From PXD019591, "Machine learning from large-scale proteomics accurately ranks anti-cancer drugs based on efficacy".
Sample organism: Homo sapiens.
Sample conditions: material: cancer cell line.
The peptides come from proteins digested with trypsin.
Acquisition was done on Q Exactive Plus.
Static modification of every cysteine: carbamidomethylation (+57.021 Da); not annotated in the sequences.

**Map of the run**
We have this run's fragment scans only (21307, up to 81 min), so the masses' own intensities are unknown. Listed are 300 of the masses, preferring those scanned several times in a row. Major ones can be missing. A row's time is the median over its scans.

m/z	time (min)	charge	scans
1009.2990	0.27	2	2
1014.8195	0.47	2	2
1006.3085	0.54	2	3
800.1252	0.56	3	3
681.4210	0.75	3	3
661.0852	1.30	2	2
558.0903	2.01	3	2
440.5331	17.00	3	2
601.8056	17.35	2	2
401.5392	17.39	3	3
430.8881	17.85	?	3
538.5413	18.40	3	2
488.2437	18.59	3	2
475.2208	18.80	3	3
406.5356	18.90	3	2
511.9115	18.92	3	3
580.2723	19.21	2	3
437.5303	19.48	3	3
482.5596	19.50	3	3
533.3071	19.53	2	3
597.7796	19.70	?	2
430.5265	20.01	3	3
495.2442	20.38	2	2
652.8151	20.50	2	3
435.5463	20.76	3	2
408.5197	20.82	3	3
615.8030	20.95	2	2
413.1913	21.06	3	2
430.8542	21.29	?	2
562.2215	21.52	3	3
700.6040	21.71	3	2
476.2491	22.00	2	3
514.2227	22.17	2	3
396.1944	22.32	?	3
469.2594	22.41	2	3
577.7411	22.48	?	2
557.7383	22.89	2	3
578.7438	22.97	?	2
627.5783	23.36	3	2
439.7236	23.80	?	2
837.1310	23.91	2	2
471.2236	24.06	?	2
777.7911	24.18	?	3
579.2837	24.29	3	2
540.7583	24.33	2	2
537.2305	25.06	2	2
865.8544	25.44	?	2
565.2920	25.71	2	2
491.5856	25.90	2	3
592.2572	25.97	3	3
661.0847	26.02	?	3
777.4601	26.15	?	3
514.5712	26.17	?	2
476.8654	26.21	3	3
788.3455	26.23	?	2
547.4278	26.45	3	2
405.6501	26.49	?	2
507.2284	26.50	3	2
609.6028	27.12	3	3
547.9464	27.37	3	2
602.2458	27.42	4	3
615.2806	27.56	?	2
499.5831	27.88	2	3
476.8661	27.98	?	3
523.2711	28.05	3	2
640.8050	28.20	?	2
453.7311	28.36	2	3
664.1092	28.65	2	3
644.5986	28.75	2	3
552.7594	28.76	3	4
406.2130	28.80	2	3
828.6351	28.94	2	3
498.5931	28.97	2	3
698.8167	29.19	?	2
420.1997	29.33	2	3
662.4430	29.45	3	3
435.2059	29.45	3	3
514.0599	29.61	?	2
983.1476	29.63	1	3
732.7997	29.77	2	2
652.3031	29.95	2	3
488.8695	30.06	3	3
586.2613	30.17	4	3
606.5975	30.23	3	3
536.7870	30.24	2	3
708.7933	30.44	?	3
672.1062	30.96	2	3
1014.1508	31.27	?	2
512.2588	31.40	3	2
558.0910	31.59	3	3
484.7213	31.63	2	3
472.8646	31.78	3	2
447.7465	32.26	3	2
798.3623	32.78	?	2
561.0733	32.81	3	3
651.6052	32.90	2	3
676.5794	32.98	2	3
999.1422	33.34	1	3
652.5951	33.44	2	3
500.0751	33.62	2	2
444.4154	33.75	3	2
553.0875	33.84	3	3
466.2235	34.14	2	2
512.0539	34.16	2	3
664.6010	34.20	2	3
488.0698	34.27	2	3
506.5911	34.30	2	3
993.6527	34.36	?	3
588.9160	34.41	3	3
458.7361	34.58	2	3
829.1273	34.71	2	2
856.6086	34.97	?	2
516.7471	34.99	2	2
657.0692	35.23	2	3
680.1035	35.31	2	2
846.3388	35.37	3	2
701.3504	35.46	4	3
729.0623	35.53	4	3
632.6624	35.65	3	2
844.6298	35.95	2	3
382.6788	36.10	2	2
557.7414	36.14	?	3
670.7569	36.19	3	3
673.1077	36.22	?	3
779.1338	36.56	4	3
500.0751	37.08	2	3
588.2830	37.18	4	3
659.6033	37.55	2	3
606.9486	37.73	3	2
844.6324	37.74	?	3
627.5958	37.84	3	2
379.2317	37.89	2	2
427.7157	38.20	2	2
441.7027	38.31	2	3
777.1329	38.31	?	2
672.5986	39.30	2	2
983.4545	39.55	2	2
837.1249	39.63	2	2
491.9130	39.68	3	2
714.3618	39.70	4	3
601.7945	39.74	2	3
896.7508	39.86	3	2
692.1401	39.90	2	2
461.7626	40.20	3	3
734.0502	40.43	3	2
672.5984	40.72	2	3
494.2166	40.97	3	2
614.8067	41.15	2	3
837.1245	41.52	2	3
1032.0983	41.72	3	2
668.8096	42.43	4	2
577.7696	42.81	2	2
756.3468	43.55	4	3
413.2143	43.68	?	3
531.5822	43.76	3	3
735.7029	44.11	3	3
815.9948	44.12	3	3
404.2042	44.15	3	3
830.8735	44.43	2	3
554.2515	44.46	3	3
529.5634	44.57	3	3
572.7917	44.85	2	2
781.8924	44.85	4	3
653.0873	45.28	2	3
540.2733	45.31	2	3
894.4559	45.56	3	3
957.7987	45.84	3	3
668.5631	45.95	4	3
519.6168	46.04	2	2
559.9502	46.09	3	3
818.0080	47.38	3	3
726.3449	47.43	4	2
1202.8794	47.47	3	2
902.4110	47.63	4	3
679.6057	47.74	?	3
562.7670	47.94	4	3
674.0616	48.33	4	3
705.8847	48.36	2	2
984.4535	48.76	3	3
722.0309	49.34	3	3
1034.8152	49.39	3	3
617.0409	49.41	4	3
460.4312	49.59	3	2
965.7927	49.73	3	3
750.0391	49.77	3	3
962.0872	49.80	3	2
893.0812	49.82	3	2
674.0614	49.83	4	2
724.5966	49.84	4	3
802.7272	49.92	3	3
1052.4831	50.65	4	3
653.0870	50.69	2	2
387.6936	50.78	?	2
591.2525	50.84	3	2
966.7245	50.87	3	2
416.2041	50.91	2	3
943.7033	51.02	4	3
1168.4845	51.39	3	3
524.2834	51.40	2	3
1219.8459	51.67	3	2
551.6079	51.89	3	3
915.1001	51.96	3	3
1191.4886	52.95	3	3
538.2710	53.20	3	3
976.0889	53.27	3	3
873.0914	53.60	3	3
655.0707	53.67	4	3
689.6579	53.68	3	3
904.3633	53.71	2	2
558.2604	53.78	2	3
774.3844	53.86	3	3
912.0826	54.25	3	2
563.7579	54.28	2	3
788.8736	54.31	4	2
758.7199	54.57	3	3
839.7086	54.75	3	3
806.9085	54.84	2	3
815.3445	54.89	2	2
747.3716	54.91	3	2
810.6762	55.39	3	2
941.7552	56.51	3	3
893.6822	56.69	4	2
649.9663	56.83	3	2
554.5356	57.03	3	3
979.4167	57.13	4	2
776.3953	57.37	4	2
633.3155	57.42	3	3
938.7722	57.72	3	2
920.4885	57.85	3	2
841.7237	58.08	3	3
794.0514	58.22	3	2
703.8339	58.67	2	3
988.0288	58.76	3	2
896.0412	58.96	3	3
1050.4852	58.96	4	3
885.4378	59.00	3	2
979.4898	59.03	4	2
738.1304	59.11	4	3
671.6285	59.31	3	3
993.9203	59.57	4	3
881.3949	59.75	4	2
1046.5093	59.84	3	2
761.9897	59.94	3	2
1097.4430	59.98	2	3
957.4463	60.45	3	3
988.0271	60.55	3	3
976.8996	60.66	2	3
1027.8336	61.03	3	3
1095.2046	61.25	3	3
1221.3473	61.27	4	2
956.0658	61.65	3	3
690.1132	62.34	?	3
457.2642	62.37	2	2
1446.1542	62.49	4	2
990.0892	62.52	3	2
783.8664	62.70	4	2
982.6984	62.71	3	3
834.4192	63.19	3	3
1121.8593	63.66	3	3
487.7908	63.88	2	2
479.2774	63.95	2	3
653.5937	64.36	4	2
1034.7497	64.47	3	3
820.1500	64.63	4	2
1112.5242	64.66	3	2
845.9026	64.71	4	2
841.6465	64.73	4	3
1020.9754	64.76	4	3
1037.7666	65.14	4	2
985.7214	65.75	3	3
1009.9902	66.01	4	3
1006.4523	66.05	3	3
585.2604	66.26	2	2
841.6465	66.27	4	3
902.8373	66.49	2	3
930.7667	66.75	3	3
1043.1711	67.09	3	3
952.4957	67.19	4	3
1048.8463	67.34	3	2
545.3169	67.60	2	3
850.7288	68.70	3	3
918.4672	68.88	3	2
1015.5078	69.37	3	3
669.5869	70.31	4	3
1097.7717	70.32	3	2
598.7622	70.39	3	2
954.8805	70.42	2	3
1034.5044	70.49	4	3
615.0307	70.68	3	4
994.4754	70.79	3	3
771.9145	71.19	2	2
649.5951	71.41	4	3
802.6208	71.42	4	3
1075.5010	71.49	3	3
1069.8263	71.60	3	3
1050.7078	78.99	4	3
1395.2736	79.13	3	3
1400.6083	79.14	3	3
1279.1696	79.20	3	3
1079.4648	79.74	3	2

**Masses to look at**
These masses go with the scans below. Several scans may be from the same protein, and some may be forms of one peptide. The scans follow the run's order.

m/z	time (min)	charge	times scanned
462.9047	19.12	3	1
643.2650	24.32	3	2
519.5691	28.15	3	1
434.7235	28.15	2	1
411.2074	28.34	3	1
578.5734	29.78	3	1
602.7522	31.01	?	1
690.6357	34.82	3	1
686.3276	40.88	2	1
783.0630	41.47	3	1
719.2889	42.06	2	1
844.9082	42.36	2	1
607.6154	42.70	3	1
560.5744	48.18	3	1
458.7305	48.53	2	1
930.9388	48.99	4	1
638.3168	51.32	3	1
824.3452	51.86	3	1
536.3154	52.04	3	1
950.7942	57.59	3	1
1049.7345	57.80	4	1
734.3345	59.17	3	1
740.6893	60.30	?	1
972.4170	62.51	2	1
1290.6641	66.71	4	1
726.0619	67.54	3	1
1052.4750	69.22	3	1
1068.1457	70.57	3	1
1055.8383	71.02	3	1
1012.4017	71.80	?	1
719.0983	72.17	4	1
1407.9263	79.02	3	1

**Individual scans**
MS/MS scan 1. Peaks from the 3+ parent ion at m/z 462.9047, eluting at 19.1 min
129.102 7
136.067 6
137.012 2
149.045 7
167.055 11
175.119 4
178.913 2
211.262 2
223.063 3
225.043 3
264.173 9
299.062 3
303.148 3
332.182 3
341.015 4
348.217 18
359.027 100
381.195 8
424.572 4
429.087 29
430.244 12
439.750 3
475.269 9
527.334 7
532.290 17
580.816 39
Top candidate: KPNAGGS[Phospho]PAPVRR
Certainty: confident, 99%
Source protein: MAP7 domain-containing protein 1 (MAP7D1, Q3KQU3)
Peaks accounted for: y12-H3PO4++ = 580.82 | y6++ = 348.22 | y11-H3PO4++ = 532.29 | precursor-H3PO4+++ = 430.24 | y10-H3PO4++ = 475.27 | y4++ = 264.17 | y4 = 527.33 | y1 = 175.12 | y9-H3PO4++ = 439.75

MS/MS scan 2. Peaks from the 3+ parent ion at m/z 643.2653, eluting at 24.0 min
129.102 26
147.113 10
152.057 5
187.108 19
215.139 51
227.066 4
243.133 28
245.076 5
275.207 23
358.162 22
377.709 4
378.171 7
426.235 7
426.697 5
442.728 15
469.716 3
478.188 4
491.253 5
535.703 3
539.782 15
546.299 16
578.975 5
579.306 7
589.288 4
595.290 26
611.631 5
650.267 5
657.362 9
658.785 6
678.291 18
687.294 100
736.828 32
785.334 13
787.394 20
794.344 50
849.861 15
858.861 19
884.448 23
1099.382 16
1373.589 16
Top candidate: unknown

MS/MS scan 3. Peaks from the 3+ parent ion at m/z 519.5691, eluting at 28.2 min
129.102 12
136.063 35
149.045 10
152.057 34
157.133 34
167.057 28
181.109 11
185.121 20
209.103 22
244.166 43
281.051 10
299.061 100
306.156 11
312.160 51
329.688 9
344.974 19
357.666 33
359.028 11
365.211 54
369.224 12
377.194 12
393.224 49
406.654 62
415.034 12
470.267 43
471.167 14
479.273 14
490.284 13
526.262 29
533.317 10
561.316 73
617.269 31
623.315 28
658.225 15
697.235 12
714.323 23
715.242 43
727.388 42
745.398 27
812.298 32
Top candidate: ALAHPAPSPGSCS[Phospho]PK
Certainty: probable, 95%
Source protein: mRNA decay activator protein ZFP36L2 (ZFP36L2, P47974)
Peaks accounted for: b6 = 561.32 | y7++ = 406.65 | b4 = 393.22 | y6 = 715.24 | y2 = 244.17 | b8-H2O = 727.39 | a2 = 157.13 | y7-H3PO4++ = 357.67 | y7 = 812.30 | y6-H3PO4 = 617.27 | b8 = 745.40 | y7-H3PO4 = 714.32 | internal AH = 209.10 | y5 = 658.23 | y1-H2O = 129.10 | internal AHPA = 377.19 | y6-H2O = 697.24 | internal AH-CO = 181.11 | internal AHP = 306.16 | a6 = 533.32 | b7++ = 329.69

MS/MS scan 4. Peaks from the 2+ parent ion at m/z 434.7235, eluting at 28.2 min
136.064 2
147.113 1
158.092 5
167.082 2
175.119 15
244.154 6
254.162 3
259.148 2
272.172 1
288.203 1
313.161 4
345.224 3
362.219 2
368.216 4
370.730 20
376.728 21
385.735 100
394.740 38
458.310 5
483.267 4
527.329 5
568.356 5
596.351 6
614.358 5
Top candidate: RS[Phospho]SIGLR
Certainty: possible, 55%
Other candidates: RSS[Phospho]IGLR [possible, 45%]
Source protein: Cell division cycle-associated 7-like protein (CDCA7L, Q96GN5)
Fragments explained for the first candidate: precursor-H3PO4++ = 385.74 | y1 = 175.12 | b6-H3PO4 = 596.35 | y6-H3PO4 = 614.36 | y4 = 458.31 | y1-NH3 = 158.09 | y5-H2O = 527.33 | b5-H3PO4 = 483.27 | b3-H3PO4 = 313.16 | y3 = 345.22 | y2 = 288.20

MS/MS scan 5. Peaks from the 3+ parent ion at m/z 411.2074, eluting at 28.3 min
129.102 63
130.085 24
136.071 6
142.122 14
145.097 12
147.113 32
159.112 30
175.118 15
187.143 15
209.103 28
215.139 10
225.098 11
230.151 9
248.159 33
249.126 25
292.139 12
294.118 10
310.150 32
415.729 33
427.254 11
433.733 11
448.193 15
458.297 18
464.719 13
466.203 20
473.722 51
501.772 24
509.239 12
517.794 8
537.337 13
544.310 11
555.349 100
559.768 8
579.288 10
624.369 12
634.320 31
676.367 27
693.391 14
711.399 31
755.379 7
Top candidate: ITAHSS[Phospho]PPLTK
Certainty: probable, 90%
Other candidates: ITAHS[Phospho]SPPLTK [unlikely, 10%]
Source protein: Probable JmjC domain-containing histone demethylation protein 2C (JMJD1C, Q15652)
Fragments explained for the first candidate: y5 = 555.35 | y1-H2O = 129.10 | y8++ = 473.72 | y2 = 248.16 | y1 = 147.11 | internal TAH = 310.15 | y7-H3PO4 = 711.40 | internal AH = 209.10 | y1-NH3 = 130.09 | y4 = 458.30 | a2 = 187.14 | y5-H2O = 537.34 | y8-H2O++ = 464.72 | internal TAH-H2O = 292.14 | y6-H3PO4 = 624.37 | y9++ = 509.24 | internal HS = 225.10 | b6-H3PO4 = 579.29 | b2 = 215.14 | y2-H2O = 230.15 | y10++ = 559.77

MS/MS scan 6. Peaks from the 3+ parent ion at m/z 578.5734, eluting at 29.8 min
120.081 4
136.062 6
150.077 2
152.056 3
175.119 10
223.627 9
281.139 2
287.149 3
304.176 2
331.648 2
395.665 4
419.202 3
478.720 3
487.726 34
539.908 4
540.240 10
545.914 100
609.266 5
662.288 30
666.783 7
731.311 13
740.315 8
Top candidate: FRDQDLAS[Phospho]CDRDR
Certainty: confident, 99%
Source protein: Putative RNA-binding protein Luc7-like 2 (LUC7L2, Q9Y383)
Peaks accounted for: precursor-H3PO4+++ = 545.91 | y8-H3PO4++ = 487.73 | b5 = 662.29 | b12-H3PO4++ = 731.31 | y1 = 175.12 | y3++ = 223.63 | y11-H3PO4++ = 666.78 | y10-H3PO4++ = 609.27 | imm(F) = 120.08 | y6-H3PO4++ = 395.67 | b2-NH3 = 287.15 | b3 = 419.20 | b5++ = 331.65 | b2 = 304.18 | y4++ = 281.14

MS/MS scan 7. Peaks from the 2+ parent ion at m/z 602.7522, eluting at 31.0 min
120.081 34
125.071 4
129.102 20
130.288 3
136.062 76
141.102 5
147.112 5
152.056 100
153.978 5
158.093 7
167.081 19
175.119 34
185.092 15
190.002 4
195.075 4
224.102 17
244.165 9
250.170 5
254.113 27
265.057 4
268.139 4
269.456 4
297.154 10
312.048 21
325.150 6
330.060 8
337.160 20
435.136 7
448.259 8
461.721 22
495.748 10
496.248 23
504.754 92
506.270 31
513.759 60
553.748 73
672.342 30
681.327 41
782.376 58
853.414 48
Top candidate: S[Phospho]PSATGQSSFR
Certainty: possible, 50%
Other candidates: SPS[Phospho]ATGQSSFR [possible, 50%]
Source protein: Microtubule-associated serine/threonine-protein kinase 4 (MAST4, O15021)
Fragments explained for the first candidate: y7 = 782.38 | y8 = 853.41 | y6 = 681.33 | imm(F) = 120.08 | y1 = 175.12 | b3-H3PO4 = 254.11 | y4 = 496.25 | y9-H2O++ = 461.72 | b2-H3PO4 = 167.08 | y1-NH3 = 158.09 | b4-H3PO4 = 325.15 | b2 = 265.06

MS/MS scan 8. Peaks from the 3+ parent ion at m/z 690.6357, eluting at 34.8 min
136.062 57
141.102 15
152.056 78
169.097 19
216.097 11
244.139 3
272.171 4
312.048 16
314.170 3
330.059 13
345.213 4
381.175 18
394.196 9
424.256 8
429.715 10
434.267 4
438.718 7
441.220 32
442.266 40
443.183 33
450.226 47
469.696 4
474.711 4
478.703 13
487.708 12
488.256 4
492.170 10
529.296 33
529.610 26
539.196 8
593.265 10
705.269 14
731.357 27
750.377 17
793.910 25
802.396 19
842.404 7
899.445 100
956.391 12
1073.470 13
Top candidate: RSS[Phospho]QPS[Phospho]PTAVPASDSPPTK
Certainty: likely, 80%
Other candidates: RS[Phospho]SQPS[Phospho]PTAVPASDSPPTK [unlikely, 10%]
Source protein: MAP7 domain-containing protein 1 (MAP7D1, Q3KQU3)
Fragments explained for the first candidate: y9 = 899.45 | y9++ = 450.23 | y4 = 442.27 | y5 = 529.30 | b4-H3PO4 = 441.22 | y7 = 731.36 | y8 = 802.40 | internal PA = 169.10 | internal PA-CO = 141.10 | b6-H3PO4 = 705.27 | b10-H3PO4 = 1073.47 | b9-H3PO4++ = 487.71 | b8-H2O++ = 492.17 | y4-H2O = 424.26 | b4 = 539.20 | y3 = 345.21 | b2 = 244.14

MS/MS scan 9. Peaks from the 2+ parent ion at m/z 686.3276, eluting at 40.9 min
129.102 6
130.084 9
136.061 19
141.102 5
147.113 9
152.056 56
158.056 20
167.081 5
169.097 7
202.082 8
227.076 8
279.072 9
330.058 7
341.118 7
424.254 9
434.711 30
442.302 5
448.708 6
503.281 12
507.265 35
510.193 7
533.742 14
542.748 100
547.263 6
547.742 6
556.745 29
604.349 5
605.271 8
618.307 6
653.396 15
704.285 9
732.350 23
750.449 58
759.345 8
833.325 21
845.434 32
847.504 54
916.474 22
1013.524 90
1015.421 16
Top candidate: [Carbamyl]-NSNPALNDNLEK
Certainty: likely, 80%
Source protein: Chloride intracellular channel protein 1 (CLIC1, O00299), if the peptide is right
Peaks accounted for: y9 = 1013.52 | y9++ = 507.27 | y7 = 845.43 | y6 = 732.35 | y8 = 916.47 | b1 = 158.06 | y4 = 503.28 | y1 = 147.11 | y1-NH3 = 130.08 | b2-H2O = 227.08 | b3-H2O = 341.12 | b5-NH3 = 510.19 | y5 = 618.31 | y1-H2O = 129.10

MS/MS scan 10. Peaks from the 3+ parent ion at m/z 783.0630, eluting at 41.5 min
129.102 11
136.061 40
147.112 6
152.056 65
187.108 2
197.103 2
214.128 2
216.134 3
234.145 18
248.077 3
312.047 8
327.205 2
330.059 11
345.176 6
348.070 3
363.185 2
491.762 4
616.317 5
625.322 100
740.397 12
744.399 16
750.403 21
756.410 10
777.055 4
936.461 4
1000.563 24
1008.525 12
Top candidate: GRLPNNSSRPST[Phospho]PTINVLESK
Certainty: likely, 65%
Other candidates: GRLPNNSSRPS[Phospho]TPTINVLESK [unlikely, 20%]
Source protein: Histone-lysine N-methyltransferase EZH2 (EZH2, Q15910)
Fragments explained for the first candidate: b12-H3PO4++ = 625.32 | y9 = 1000.56 | precursor-H3PO4+++ = 750.40 | y2 = 234.15 | b19-H3PO4++ = 1008.53 | y1-H2O = 129.10 | y3-H2O = 345.18 | y1 = 147.11 | b17++ = 936.46 | b9++ = 491.76 | precursor-H2O+++ = 777.06 | y2-H2O = 216.13 | y3 = 363.19 | b2 = 214.13 | b2-NH3 = 197.10

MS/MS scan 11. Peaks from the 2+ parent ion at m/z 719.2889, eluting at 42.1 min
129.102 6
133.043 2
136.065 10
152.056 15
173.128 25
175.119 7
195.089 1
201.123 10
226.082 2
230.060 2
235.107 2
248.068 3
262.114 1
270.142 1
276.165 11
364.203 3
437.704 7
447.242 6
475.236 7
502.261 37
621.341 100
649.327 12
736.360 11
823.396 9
Top candidate: SLS[Phospho]CSSSFPETR
Certainty: possible, 60%
Other candidates: SLSCS[Phospho]SSFPETR [unlikely, 35%]
Source protein: Microtubule-associated serine/threonine-protein kinase 4 (MAST4, O15021)
Fragments explained for the first candidate: y4 = 502.26 | a2 = 173.13 | y5 = 649.33 | y6 = 736.36 | y2 = 276.17 | b2 = 201.12 | y7 = 823.40 | y1 = 175.12 | internal CS = 248.07 | internal CS-H2O = 230.06 | imm(C(cam)) = 133.04 | internal SF = 235.11 | b3-H3PO4 = 270.14

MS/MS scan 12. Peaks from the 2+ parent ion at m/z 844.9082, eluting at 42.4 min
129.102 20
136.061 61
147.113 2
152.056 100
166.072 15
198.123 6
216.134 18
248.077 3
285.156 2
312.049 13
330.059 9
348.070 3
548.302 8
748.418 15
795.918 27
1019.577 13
Top candidate: SKS[Phospho]DATASISLSSNLK
Certainty: likely, 65%
Other candidates: S[Phospho]KSDATASISLSSNLK [unlikely, 10%]; SKSDAT[Phospho]ASISLSSNLK [unlikely, 10%]
Source protein: Phosphatidylinositol 4-kinase beta (PI4KB, Q9UBF8)
Fragments explained for the first candidate: precursor-H3PO4++ = 795.92 | y1-H2O = 129.10 | b2 = 216.13 | y7 = 748.42 | y10 = 1019.58 | y5 = 548.30 | b2-H2O = 198.12 | b3-H3PO4 = 285.16 | y1 = 147.11

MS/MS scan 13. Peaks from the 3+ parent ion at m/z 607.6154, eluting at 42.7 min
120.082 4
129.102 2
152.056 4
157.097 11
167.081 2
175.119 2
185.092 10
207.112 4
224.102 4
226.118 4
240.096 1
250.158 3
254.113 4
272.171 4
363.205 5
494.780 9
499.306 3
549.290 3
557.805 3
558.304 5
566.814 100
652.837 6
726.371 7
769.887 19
Top candidate: SPSFGDPQLS[Phospho]PEARPR
Certainty: confident, 99%
Source protein: Isoform 2 of Supervillin (SVIL, O95425-2)
Peaks accounted for: y10-H3PO4++ = 566.81 | y14-H3PO4++ = 769.89 | a2 = 157.10 | b2 = 185.09 | y13-H3PO4++ = 726.37 | y12-H3PO4++ = 652.84 | y6++ = 363.21 | y2 = 272.17 | b3-H2O = 254.11 | internal PQ = 226.12 | imm(F) = 120.08 | y4 = 499.31 | y4++ = 250.16 | y1 = 175.12 | b2-H2O = 167.08

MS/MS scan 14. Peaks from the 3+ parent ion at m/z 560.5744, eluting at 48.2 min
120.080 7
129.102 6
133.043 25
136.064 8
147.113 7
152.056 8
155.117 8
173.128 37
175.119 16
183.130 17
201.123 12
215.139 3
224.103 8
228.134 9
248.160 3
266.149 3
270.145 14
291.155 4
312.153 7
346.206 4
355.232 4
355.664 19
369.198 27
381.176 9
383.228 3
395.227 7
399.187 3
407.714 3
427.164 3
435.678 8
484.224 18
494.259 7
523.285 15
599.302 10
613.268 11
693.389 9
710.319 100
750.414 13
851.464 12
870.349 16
Top candidate: SLS[Phospho]IESLCPEDGHR
Certainty: likely, 75%
Other candidates: SLSIES[Phospho]LCPEDGHR [unlikely, 20%]
Source protein: StAR-related lipid transfer protein 8 (STARD8, Q92502)
Fragments explained for the first candidate: y6 = 710.32 | a2 = 173.13 | y3 = 369.20 | imm(C(cam)) = 133.04 | y6++ = 355.66 | y4 = 484.22 | y7 = 870.35 | y1 = 175.12 | b3-H3PO4 = 270.15 | b2 = 201.12 | y5 = 613.27 | b6-H3PO4 = 599.30 | y7++ = 435.68 | y7-NH3++ = 427.16 | b4-H3PO4 = 383.23

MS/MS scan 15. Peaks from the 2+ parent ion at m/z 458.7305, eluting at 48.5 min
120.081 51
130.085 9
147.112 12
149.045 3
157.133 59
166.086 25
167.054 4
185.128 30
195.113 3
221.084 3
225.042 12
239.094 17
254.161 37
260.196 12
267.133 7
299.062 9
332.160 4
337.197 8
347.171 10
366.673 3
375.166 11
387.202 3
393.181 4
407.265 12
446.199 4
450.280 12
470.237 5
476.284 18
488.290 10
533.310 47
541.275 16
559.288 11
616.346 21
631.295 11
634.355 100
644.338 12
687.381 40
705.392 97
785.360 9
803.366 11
Top candidate: IATGS[Phospho]FLK
Certainty: confident, 99%
Source protein: Bifunctional phosphoribosylaminoimidazole carboxylase/phosphoribosylaminoimidazole succinocarboxamide synthetase (PAICS, P22234)
Peaks accounted for: y6-H3PO4 = 634.36 | y7-H3PO4 = 705.39 | a2 = 157.13 | imm(F) = 120.08 | y5-H3PO4 = 533.31 | b2 = 185.13 | y4-H3PO4 = 476.28 | y1 = 147.11 | y2 = 260.20 | y3 = 407.27 | b6-H3PO4 = 559.29 | y7 = 803.37 | y1-NH3 = 130.09 | y7-H2O = 785.36 | y7-H2O++ = 393.18 | y6++ = 366.67

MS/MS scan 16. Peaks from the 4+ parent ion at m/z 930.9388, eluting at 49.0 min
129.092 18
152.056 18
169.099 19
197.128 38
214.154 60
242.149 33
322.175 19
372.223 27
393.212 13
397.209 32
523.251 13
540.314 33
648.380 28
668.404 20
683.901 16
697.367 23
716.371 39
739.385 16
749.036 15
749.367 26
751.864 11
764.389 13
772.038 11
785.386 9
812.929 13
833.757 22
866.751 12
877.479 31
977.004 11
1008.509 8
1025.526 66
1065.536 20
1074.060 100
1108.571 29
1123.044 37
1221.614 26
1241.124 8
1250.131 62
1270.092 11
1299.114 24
Top candidate: QLPALDGSLMGPES[Phospho]PPAQEEEAPVS[Phospho]PHKKPAPQK
Certainty: likely, 80%
Other candidates: QLPALDGS[Phospho]LMGPESPPAQEEEAPVS[Phospho]PHKKPAPQK [unlikely, 10%]
Source protein: Protein KRI1 homolog (KRI1, Q8N9T8)
Fragments explained for the first candidate: y20-H3PO4++ = 1074.06 | y19-H3PO4++ = 1025.53 | a2 = 214.15 | internal PV = 197.13 | y20++ = 1123.04 | y5 = 540.31 | b2 = 242.15 | internal PALD = 397.21 | b9-H2O = 877.48 | y12-H3PO4++ = 648.38 | y3 = 372.22 | y20+++ isotope = 749.37 | y24-H3PO4++ = 1299.11 | y12++ = 697.37 | b11-H2O = 1065.54 | y6 = 668.40 | b3-NH3 = 322.18 | y13-H3PO4++ = 683.90 | y20+++ = 749.04 | internal PPAQE = 523.25 | b4-NH3 = 393.21 | b8-H2O = 764.39 | y15-H3PO4++ = 812.93 | y18-H3PO4++ = 977.00 | b10-H2O = 1008.51

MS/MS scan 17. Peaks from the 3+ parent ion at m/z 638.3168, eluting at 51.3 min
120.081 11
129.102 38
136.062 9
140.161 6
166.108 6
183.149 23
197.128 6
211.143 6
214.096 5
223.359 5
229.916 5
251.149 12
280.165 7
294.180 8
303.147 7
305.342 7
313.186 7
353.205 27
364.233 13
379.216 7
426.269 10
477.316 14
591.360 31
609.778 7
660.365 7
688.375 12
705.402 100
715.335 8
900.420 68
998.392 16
Top candidate: HILINNPINACELS[Phospho]PK
Certainty: confident, 99%
Source protein: Centriolar coiled-coil protein of 110 kDa (CCP110, O43303)
Peaks accounted for: b6 = 705.40 | y8-H3PO4 = 900.42 | y1-H2O = 129.10 | b5 = 591.36 | b6++ = 353.21 | internal PI-CO = 183.15 | y8 = 998.39 | b4 = 477.32 | b3 = 364.23 | b6-NH3 = 688.38 | b2 = 251.15 | y4-H3PO4 = 426.27 | y6-H3PO4 = 715.34 | y3-H3PO4 = 313.19 | internal PI = 211.14

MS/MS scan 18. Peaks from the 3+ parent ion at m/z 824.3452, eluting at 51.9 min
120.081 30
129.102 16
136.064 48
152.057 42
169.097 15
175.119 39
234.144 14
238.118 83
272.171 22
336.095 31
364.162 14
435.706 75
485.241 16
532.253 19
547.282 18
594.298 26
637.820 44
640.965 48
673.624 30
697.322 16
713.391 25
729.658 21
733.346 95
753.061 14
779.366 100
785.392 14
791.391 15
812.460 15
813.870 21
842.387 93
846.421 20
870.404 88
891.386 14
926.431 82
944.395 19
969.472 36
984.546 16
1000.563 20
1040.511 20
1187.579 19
Top candidate: VS[Phospho]PASPAGS[Phospho]PSADFAVHGESLGDR
Certainty: possible, 60%
Other candidates: VSPAS[Phospho]PAGS[Phospho]PSADFAVHGESLGDR [unlikely, 35%]
Source protein: Isoform 4 of Endosome-associated-trafficking regulator 1 (ENTR1, Q96C92-4) (or a close relative)
Fragments explained for the first candidate: y15++ = 779.37 | y7 = 733.35 | y17-H3PO4++ = 842.39 | y8 = 870.40 | y19-H3PO4++ = 926.43 | y8++ = 435.71 | y1 = 175.12 | y9 = 969.47 | internal S[Phospho]PA = 336.10 | imm(F) = 120.08 | y11++ = 594.30 | y16-H3PO4++ = 813.87 | y10 = 1040.51 | y11 = 1187.58 | y5 = 547.28 | y9++ = 485.24 | b2-H3PO4 = 169.10

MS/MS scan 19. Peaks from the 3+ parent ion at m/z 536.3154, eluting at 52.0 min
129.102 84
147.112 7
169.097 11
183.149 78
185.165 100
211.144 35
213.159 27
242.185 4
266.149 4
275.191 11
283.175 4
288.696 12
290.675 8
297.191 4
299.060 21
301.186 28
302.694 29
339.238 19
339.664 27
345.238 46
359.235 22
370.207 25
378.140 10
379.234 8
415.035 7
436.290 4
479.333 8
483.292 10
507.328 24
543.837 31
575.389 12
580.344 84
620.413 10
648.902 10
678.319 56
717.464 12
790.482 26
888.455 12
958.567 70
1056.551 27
Top candidate: LVPIKPAPLPLS[Phospho]PGK
Certainty: confident, 99%
Source protein: Transcription factor Sp2 (SP2, Q02086)
Peaks accounted for: a2 = 185.17 | y6-H3PO4 = 580.34 | y1-H2O = 129.10 | internal PI-CO = 183.15 | y10-H3PO4 = 958.57 | y6 = 678.32 | internal PI = 211.14 | y11-H3PO4++ = 543.84 | y3 = 301.19 | b2 = 213.16 | y10 = 1056.55 | y6++ = 339.66 | y8-H3PO4 = 790.48 | y4-H3PO4 = 370.21 | internal PIKPA = 507.33 | internal PIK = 339.24 | y8 = 888.46 | internal PA = 169.10 | y13-H3PO4++ = 648.90 | internal PLS[Phospho] = 378.14 | y5-H3PO4 = 483.29 | internal PAPL = 379.23 | y6-H3PO4++ = 290.68 | y1 = 147.11 | internal KPA = 297.19 | internal IK = 242.19 | internal PAP = 266.15 | internal PIKP = 436.29 | y3-H2O = 283.18

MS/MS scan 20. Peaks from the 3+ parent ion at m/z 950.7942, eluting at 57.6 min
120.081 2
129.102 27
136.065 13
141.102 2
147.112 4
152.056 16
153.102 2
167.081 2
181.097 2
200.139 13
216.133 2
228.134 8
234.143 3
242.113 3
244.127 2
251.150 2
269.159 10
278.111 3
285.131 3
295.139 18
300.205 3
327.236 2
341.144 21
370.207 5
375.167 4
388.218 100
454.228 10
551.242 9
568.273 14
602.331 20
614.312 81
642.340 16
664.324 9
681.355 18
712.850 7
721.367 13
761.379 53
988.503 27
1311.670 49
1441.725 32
Top candidate: KVVGSMPTAGSAGS[Phospho]VPENLNLFPEPGSK
Certainty: possible, 45%
Other candidates: KVVGSMPTAGS[Phospho]AGSVPENLNLFPEPGSK [unlikely, 25%]; KVVGSMPT[Phospho]AGSAGSVPENLNLFPEPGSK [unlikely, 20%]
Source protein: Stromal membrane-associated protein 2 (SMAP2, Q8WU79)
Fragments explained for the first candidate: y4 = 388.22 | y6 = 614.31 | y7 = 761.38 | b15-H3PO4 = 1311.67 | y13 = 1441.73 | y1-H2O = 129.10 | y9 = 988.50 | internal PEN = 341.14 | b6 = 602.33 | internal PENLNL = 681.36 | internal PENLN = 568.27 | y13++ = 721.37 | internal NL-CO = 200.14 | internal PENL = 454.23 | y12-NH3++ = 664.32 | internal NL = 228.13 | y13-NH3++ = 712.85 | y4-H2O = 370.21 | y1 = 147.11 | internal VGSM = 375.17 | internal PGS = 242.11 | y2 = 234.14 | y2-H2O = 216.13 | b3 = 327.24 | imm(F) = 120.08 | internal VGS = 244.13

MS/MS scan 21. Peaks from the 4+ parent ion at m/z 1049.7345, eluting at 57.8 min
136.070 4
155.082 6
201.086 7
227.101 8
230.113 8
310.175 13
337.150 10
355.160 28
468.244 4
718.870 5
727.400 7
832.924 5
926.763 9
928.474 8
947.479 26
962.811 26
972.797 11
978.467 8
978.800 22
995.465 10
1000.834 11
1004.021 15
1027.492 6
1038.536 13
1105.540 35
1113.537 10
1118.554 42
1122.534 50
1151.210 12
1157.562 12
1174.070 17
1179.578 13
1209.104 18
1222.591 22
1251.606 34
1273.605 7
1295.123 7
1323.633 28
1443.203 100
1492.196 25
Top candidate: unassigned

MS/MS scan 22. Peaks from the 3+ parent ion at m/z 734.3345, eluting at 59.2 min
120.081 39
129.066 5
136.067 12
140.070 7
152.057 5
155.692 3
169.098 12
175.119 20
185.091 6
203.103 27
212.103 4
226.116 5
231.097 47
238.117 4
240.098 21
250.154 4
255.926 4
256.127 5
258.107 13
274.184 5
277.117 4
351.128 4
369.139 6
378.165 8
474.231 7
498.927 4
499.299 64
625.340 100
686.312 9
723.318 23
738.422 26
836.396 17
Top candidate: TEFSPAAFEQEQLGS[Phospho]PQVR
Certainty: probable, 90%
Source protein: Mastermind-like protein 1 (MAML1, Q92585)
Peaks accounted for: y6-H3PO4 = 625.34 | y4 = 499.30 | b2 = 231.10 | imm(F) = 120.08 | a2 = 203.10 | y7-H3PO4 = 738.42 | y6 = 723.32 | internal EQ-H2O = 240.10 | y1 = 175.12 | y7 = 836.40 | internal EQ = 258.11 | internal PA = 169.10 | b7-H2O = 686.31 | b3 = 378.17 | internal SP = 185.09 | internal SPA = 256.13 | y2 = 274.18 | internal PQ = 226.12 | y4++ = 250.15 | internal EF = 277.12 | internal SPA-H2O = 238.12

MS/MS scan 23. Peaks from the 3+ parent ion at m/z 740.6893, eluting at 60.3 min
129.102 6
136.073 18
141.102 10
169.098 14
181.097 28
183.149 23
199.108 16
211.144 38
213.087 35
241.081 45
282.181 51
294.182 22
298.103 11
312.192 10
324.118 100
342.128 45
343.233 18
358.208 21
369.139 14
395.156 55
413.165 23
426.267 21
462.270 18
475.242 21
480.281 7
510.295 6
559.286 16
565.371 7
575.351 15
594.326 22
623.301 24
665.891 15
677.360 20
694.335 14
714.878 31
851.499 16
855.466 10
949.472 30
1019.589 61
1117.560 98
Top candidate: [Acetyl]-S[Phospho]ETAPLAPTIPAPAEKT[Phospho]PVK
Certainty: likely, 75%
Other candidates: [Acetyl]-SET[Phospho]APLAPTIPAPAEKT[Phospho]PVK [unlikely, 15%]
Source protein: Histone H1.3 (H1-3, P16402)
Fragments explained for the first candidate: y10 = 1117.56 | y10-H3PO4 = 1019.59 | internal APL = 282.18 | b2-H3PO4 = 241.08 | b3-H3PO4 = 342.13 | internal PL = 211.14 | y13++ = 714.88 | y8 = 949.47 | internal PT-H2O = 181.10 | b6-H3PO4 = 623.30 | b4-H3PO4 = 413.17 | internal PL-CO = 183.15 | y17+++ = 594.33 | internal PTI-H2O = 294.18 | y8++ = 475.24 | y4-H3PO4 = 426.27 | y3 = 343.23 | internal PT = 199.11 | y10++ = 559.29 | y8-H3PO4 = 851.50 | y13-H3PO4++ = 665.89 | b7-H3PO4 = 694.34 | internal AP = 169.10 | internal AP-CO = 141.10 | internal PTI = 312.19 | y16++ = 855.47 | internal PLAPT = 480.28 | y10-H3PO4++ = 510.30 | y1-H2O = 129.10

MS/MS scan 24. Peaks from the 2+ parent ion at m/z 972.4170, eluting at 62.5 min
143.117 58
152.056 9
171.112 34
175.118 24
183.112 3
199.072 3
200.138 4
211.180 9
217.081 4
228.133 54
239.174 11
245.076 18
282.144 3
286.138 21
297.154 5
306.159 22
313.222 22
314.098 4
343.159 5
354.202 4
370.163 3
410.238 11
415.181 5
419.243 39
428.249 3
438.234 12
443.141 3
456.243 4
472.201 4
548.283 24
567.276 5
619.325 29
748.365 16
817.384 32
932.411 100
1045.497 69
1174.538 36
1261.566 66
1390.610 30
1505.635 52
Top candidate: GIGLDESELDS[Phospho]EAELMR
Certainty: confident, 99%
Source protein: Trimethylguanosine synthase (TGS1, Q96RS0)
Peaks accounted for: y8-H3PO4 = 932.41 | y9-H3PO4 = 1045.50 | y11-H3PO4 = 1261.57 | a2 = 143.12 | b3 = 228.13 | y13-H3PO4 = 1505.64 | y3 = 419.24 | y10-H3PO4 = 1174.54 | b2 = 171.11 | y7-H3PO4 = 817.38 | y12-H3PO4 = 1390.61 | y5 = 619.33 | y1 = 175.12 | y4 = 548.28 | y2 = 306.16 | internal GLD = 286.14 | internal DE = 245.08 | y6 = 748.37 | b5-H2O = 438.23 | b6-H2O = 567.28 | internal GLDE = 415.18 | internal ES = 217.08 | a3 = 200.14 | b5 = 456.24 | a5 = 428.25 | internal ES-H2O = 199.07

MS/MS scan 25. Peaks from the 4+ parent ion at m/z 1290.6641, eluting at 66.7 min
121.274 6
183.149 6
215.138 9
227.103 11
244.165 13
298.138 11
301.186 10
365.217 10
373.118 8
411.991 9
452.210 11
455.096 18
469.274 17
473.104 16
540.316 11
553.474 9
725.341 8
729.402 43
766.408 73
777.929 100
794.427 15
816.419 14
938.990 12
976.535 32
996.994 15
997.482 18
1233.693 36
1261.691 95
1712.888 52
Top candidate: none found

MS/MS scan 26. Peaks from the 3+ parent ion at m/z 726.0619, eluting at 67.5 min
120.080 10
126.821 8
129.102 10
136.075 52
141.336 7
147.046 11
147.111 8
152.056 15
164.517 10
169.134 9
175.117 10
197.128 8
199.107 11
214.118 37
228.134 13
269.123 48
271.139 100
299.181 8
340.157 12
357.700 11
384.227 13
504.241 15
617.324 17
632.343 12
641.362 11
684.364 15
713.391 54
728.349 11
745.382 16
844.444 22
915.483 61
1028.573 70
Top candidate: [Carbamyl]-LGGLTQAPGNPVLAVQINQDK
Certainty: probable, 90%
Source protein: Splicing factor U2AF 65 kDa subunit (U2AF2, P26368)
Peaks accounted for: b3 = 271.14 | y9 = 1028.57 | y8 = 915.48 | internal PGN = 269.12 | b2 = 214.12 | y7 = 844.44 | y5 = 617.32 | y6 = 745.38 | b7 = 684.36 | y4 = 504.24 | internal VQ = 228.13 | b4 = 384.23 | internal APGN = 340.16 | y6-NH3 = 728.35 | a1 = 129.10 | internal PV-CO = 169.13 | y1 = 147.11 | internal PV = 197.13

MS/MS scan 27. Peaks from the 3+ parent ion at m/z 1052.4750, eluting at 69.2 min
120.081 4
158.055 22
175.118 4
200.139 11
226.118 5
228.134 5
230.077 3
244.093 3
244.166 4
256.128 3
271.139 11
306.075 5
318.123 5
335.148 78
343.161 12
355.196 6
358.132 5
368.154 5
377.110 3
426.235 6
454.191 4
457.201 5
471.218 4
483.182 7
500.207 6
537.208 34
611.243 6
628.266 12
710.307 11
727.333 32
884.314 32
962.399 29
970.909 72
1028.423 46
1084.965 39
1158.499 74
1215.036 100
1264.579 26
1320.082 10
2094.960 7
Top candidate: [Carbamyl]-NLNDQVLFIDQGNRPLFEDMTDSDCR
Certainty: likely, 70%
Source protein: Interleukin-18 (IL18, Q14116), if the peptide is right
Peaks accounted for: y20++ = 1215.04 | y2 = 335.15 | y19++ = 1158.50 | y16++ = 970.91 | y17++ = 1028.42 | y18++ = 1084.97 | y4 = 537.21 | b6 = 727.33 | y7 = 884.31 | y16-NH3++ = 962.40 | y21++ = 1264.58 | b1 = 158.06 | b5 = 628.27 | internal LND = 343.16 | b6-NH3 = 710.31 | b2 = 271.14 | internal LN-CO = 200.14 | y22-NH3++ = 1320.08 | b4-NH3 = 483.18 | b4 = 500.21 | b5-NH3 = 611.24 | internal NDQ = 358.13 | internal LN = 228.13 | b3-NH3 = 368.15 | internal NDQV = 457.20 | y2-NH3 = 318.12 | imm(F) = 120.08 | internal LNDQ = 471.22 | y1 = 175.12 | internal DQ = 244.09 | internal ND = 230.08

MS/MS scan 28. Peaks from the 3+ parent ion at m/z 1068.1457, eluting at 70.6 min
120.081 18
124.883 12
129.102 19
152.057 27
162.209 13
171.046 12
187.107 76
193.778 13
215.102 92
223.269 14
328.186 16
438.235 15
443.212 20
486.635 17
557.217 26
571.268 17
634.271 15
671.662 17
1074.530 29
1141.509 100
Top candidate: unidentified

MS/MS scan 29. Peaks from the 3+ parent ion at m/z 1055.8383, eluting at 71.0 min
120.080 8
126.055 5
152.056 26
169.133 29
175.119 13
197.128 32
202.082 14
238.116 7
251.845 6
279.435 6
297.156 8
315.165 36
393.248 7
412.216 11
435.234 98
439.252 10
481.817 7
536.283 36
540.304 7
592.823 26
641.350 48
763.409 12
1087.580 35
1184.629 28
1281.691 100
Top candidate: NSLPVPVLETYNTCDT[Phospho]PPPLNNLTPYR
Certainty: unlikely, 30%
Other candidates: NSLPVPVLETYNT[Phospho]CDTPPPLNNLTPYR [unlikely, 25%]; NSLPVPVLET[Phospho]YNTCDTPPPLNNLTPYR [unlikely, 25%]; NSLPVPVLETY[Phospho]NTCDTPPPLNNLTPYR [unlikely, 10%]
Source protein: Actin-binding protein WASF2 (WASF2, Q9Y6W5)
Fragments explained for the first candidate: y11 = 1281.69 | y3 = 435.23 | y11++ = 641.35 | y4 = 536.28 | b3 = 315.17 | y9 = 1087.58 | internal PV = 197.13 | internal PV-CO = 169.13 | y10 = 1184.63 | y10++ = 592.82 | b2 = 202.08 | y1 = 175.12 | y6 = 763.41 | b4 = 412.22 | internal PVLE = 439.25 | b3-H2O = 297.16 | internal PVPV = 393.25 | internal PVLET = 540.30

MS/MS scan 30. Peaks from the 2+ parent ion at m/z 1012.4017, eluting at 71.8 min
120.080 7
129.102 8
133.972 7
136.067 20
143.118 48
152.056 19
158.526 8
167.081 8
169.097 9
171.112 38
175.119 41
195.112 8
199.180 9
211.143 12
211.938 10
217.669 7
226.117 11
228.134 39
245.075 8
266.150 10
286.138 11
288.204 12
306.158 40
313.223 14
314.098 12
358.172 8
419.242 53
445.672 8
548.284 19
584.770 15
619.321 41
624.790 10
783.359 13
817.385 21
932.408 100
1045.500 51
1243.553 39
Compared with scan 24, the neutral mass is about 79.97 Da heavier. Shared peaks include that scan's b2, b3, y1, y2, y3, y4 and y5.
Top candidate: GIGLDES[Phospho]ELDS[Phospho]EAELMR
Certainty: confident, 99%
Source protein: Trimethylguanosine synthase (TGS1, Q96RS0)
Peaks accounted for: y8-H3PO4 = 932.41 | y3 = 419.24 | y9-H3PO4 = 1045.50 | a2 = 143.12 | y1 = 175.12 | y5 = 619.32 | y2 = 306.16 | b3 = 228.13 | b2 = 171.11 | y7-H3PO4 = 817.39 | y4 = 548.28 | internal GLD = 286.14 | internal DE = 245.08

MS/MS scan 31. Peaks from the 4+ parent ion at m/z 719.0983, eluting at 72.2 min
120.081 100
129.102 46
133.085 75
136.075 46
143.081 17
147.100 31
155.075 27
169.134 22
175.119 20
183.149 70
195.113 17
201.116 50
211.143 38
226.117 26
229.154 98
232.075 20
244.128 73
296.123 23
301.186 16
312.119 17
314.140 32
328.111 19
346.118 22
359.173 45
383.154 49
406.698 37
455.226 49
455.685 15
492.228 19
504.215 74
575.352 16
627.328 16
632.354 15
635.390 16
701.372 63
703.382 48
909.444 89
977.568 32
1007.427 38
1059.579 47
Top candidate: no confident match

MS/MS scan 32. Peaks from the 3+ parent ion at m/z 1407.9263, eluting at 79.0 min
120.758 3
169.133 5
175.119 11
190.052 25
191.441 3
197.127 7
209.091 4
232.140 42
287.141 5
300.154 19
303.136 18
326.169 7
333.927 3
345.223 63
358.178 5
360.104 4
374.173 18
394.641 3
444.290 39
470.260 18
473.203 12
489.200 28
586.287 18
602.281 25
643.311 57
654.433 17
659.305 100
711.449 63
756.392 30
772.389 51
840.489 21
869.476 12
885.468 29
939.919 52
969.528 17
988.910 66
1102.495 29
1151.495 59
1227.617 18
Top candidate: MLADLGLIGT[Phospho]IGEDDEVPVEPES[Phospho]DS[Phospho]GDEEEEGPIVLGR
Certainty: possible, 45%
Source protein: Probable ATP-dependent RNA helicase DDX27 (DDX27, Q96GQ7), if the peptide is right
Peaks accounted for: y18-H3PO4++ = 988.91 | y7 = 711.45 | y3 = 345.22 | y21-H3PO4++ = 1151.50 | y2 = 232.14 | y4 = 444.29 | y8 = 840.49 | internal LAD = 300.15 | y11 = 1227.62 | y6 = 654.43 | y9 = 969.53 | y1 = 175.12 | internal EVP = 326.17 | internal VP = 197.13 | internal VP-CO = 169.13 | internal EDD = 360.10

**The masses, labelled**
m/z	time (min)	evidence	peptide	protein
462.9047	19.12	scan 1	KPNAGGS[Phospho]PAPVRR	MAP7D1
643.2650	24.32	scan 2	unassigned	-
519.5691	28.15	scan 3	ALAHPAPSPGSCS[Phospho]PK	ZFP36L2
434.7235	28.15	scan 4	RS[Phospho]SIGLR (site uncertain)	CDCA7L
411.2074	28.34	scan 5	ITAHSS[Phospho]PPLTK (site uncertain)	JMJD1C
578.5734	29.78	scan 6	FRDQDLAS[Phospho]CDRDR	LUC7L2
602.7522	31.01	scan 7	S[Phospho]PSATGQSSFR (site uncertain)	MAST4
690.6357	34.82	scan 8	RSS[Phospho]QPS[Phospho]PTAVPASDSPPTK (site uncertain)	MAP7D1
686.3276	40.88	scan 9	[Carbamyl]-NSNPALNDNLEK (uncertain)	CLIC1, if the peptide is right
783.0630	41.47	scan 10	GRLPNNSSRPST[Phospho]PTINVLESK (site uncertain)	EZH2
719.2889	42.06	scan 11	SLS[Phospho]CSSSFPETR (site uncertain)	MAST4
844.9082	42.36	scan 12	SKS[Phospho]DATASISLSSNLK (site uncertain)	PI4KB
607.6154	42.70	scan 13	SPSFGDPQLS[Phospho]PEARPR	SVIL
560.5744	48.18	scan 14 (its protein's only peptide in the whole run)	SLS[Phospho]IESLCPEDGHR (site uncertain)	STARD8 (rests on one peptide)
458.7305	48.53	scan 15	IATGS[Phospho]FLK	PAICS
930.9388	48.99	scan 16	QLPALDGSLMGPES[Phospho]PPAQEEEAPVS[Phospho]PHKKPAPQK (site uncertain)	KRI1
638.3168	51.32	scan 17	HILINNPINACELS[Phospho]PK	CCP110
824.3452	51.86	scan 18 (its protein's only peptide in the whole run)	VS[Phospho]PASPAGS[Phospho]PSADFAVHGESLGDR (site uncertain)	ENTR1 (or a close relative) (rests on one peptide)
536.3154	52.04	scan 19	LVPIKPAPLPLS[Phospho]PGK	SP2
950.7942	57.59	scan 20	KVVGSMPTAGSAGS[Phospho]VPENLNLFPEPGSK (site uncertain)	SMAP2
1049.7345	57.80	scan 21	unassigned	-
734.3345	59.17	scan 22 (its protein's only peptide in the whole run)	TEFSPAAFEQEQLGS[Phospho]PQVR	MAML1 (rests on one peptide)
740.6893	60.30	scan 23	[Acetyl]-S[Phospho]ETAPLAPTIPAPAEKT[Phospho]PVK (site uncertain)	H1-3
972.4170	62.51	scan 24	GIGLDESELDS[Phospho]EAELMR	TGS1
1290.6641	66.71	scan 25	unassigned	-
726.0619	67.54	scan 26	[Carbamyl]-LGGLTQAPGNPVLAVQINQDK	U2AF2
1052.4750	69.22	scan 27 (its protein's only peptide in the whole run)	[Carbamyl]-NLNDQVLFIDQGNRPLFEDMTDSDCR (uncertain)	IL18, if the peptide is right (rests on one peptide)
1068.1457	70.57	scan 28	unassigned	-
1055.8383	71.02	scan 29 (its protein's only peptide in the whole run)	NSLPVPVLETYNTCDT[Phospho]PPPLNNLTPYR (site uncertain)	WASF2 (rests on one peptide)
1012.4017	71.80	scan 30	GIGLDES[Phospho]ELDS[Phospho]EAELMR	TGS1
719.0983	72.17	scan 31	unassigned	-
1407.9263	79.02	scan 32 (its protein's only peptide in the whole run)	MLADLGLIGT[Phospho]IGEDDEVPVEPES[Phospho]DS[Phospho]GDEEEEGPIVLGR (only a guess)	DDX27, if the peptide is right (rests on one peptide)

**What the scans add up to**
- Scans 1 and 8: 2 peptides of MAP7 domain-containing protein 1 (MAP7D1, Q3KQU3). These scans cover residues 111-129 and 393-405 of its 841 residues.
- Scans 7 and 11: 2 peptides of Microtubule-associated serine/threonine-protein kinase 4 (MAST4, O15021). These scans cover residues 2440-2450 and 2458-2469 of its 2623 residues.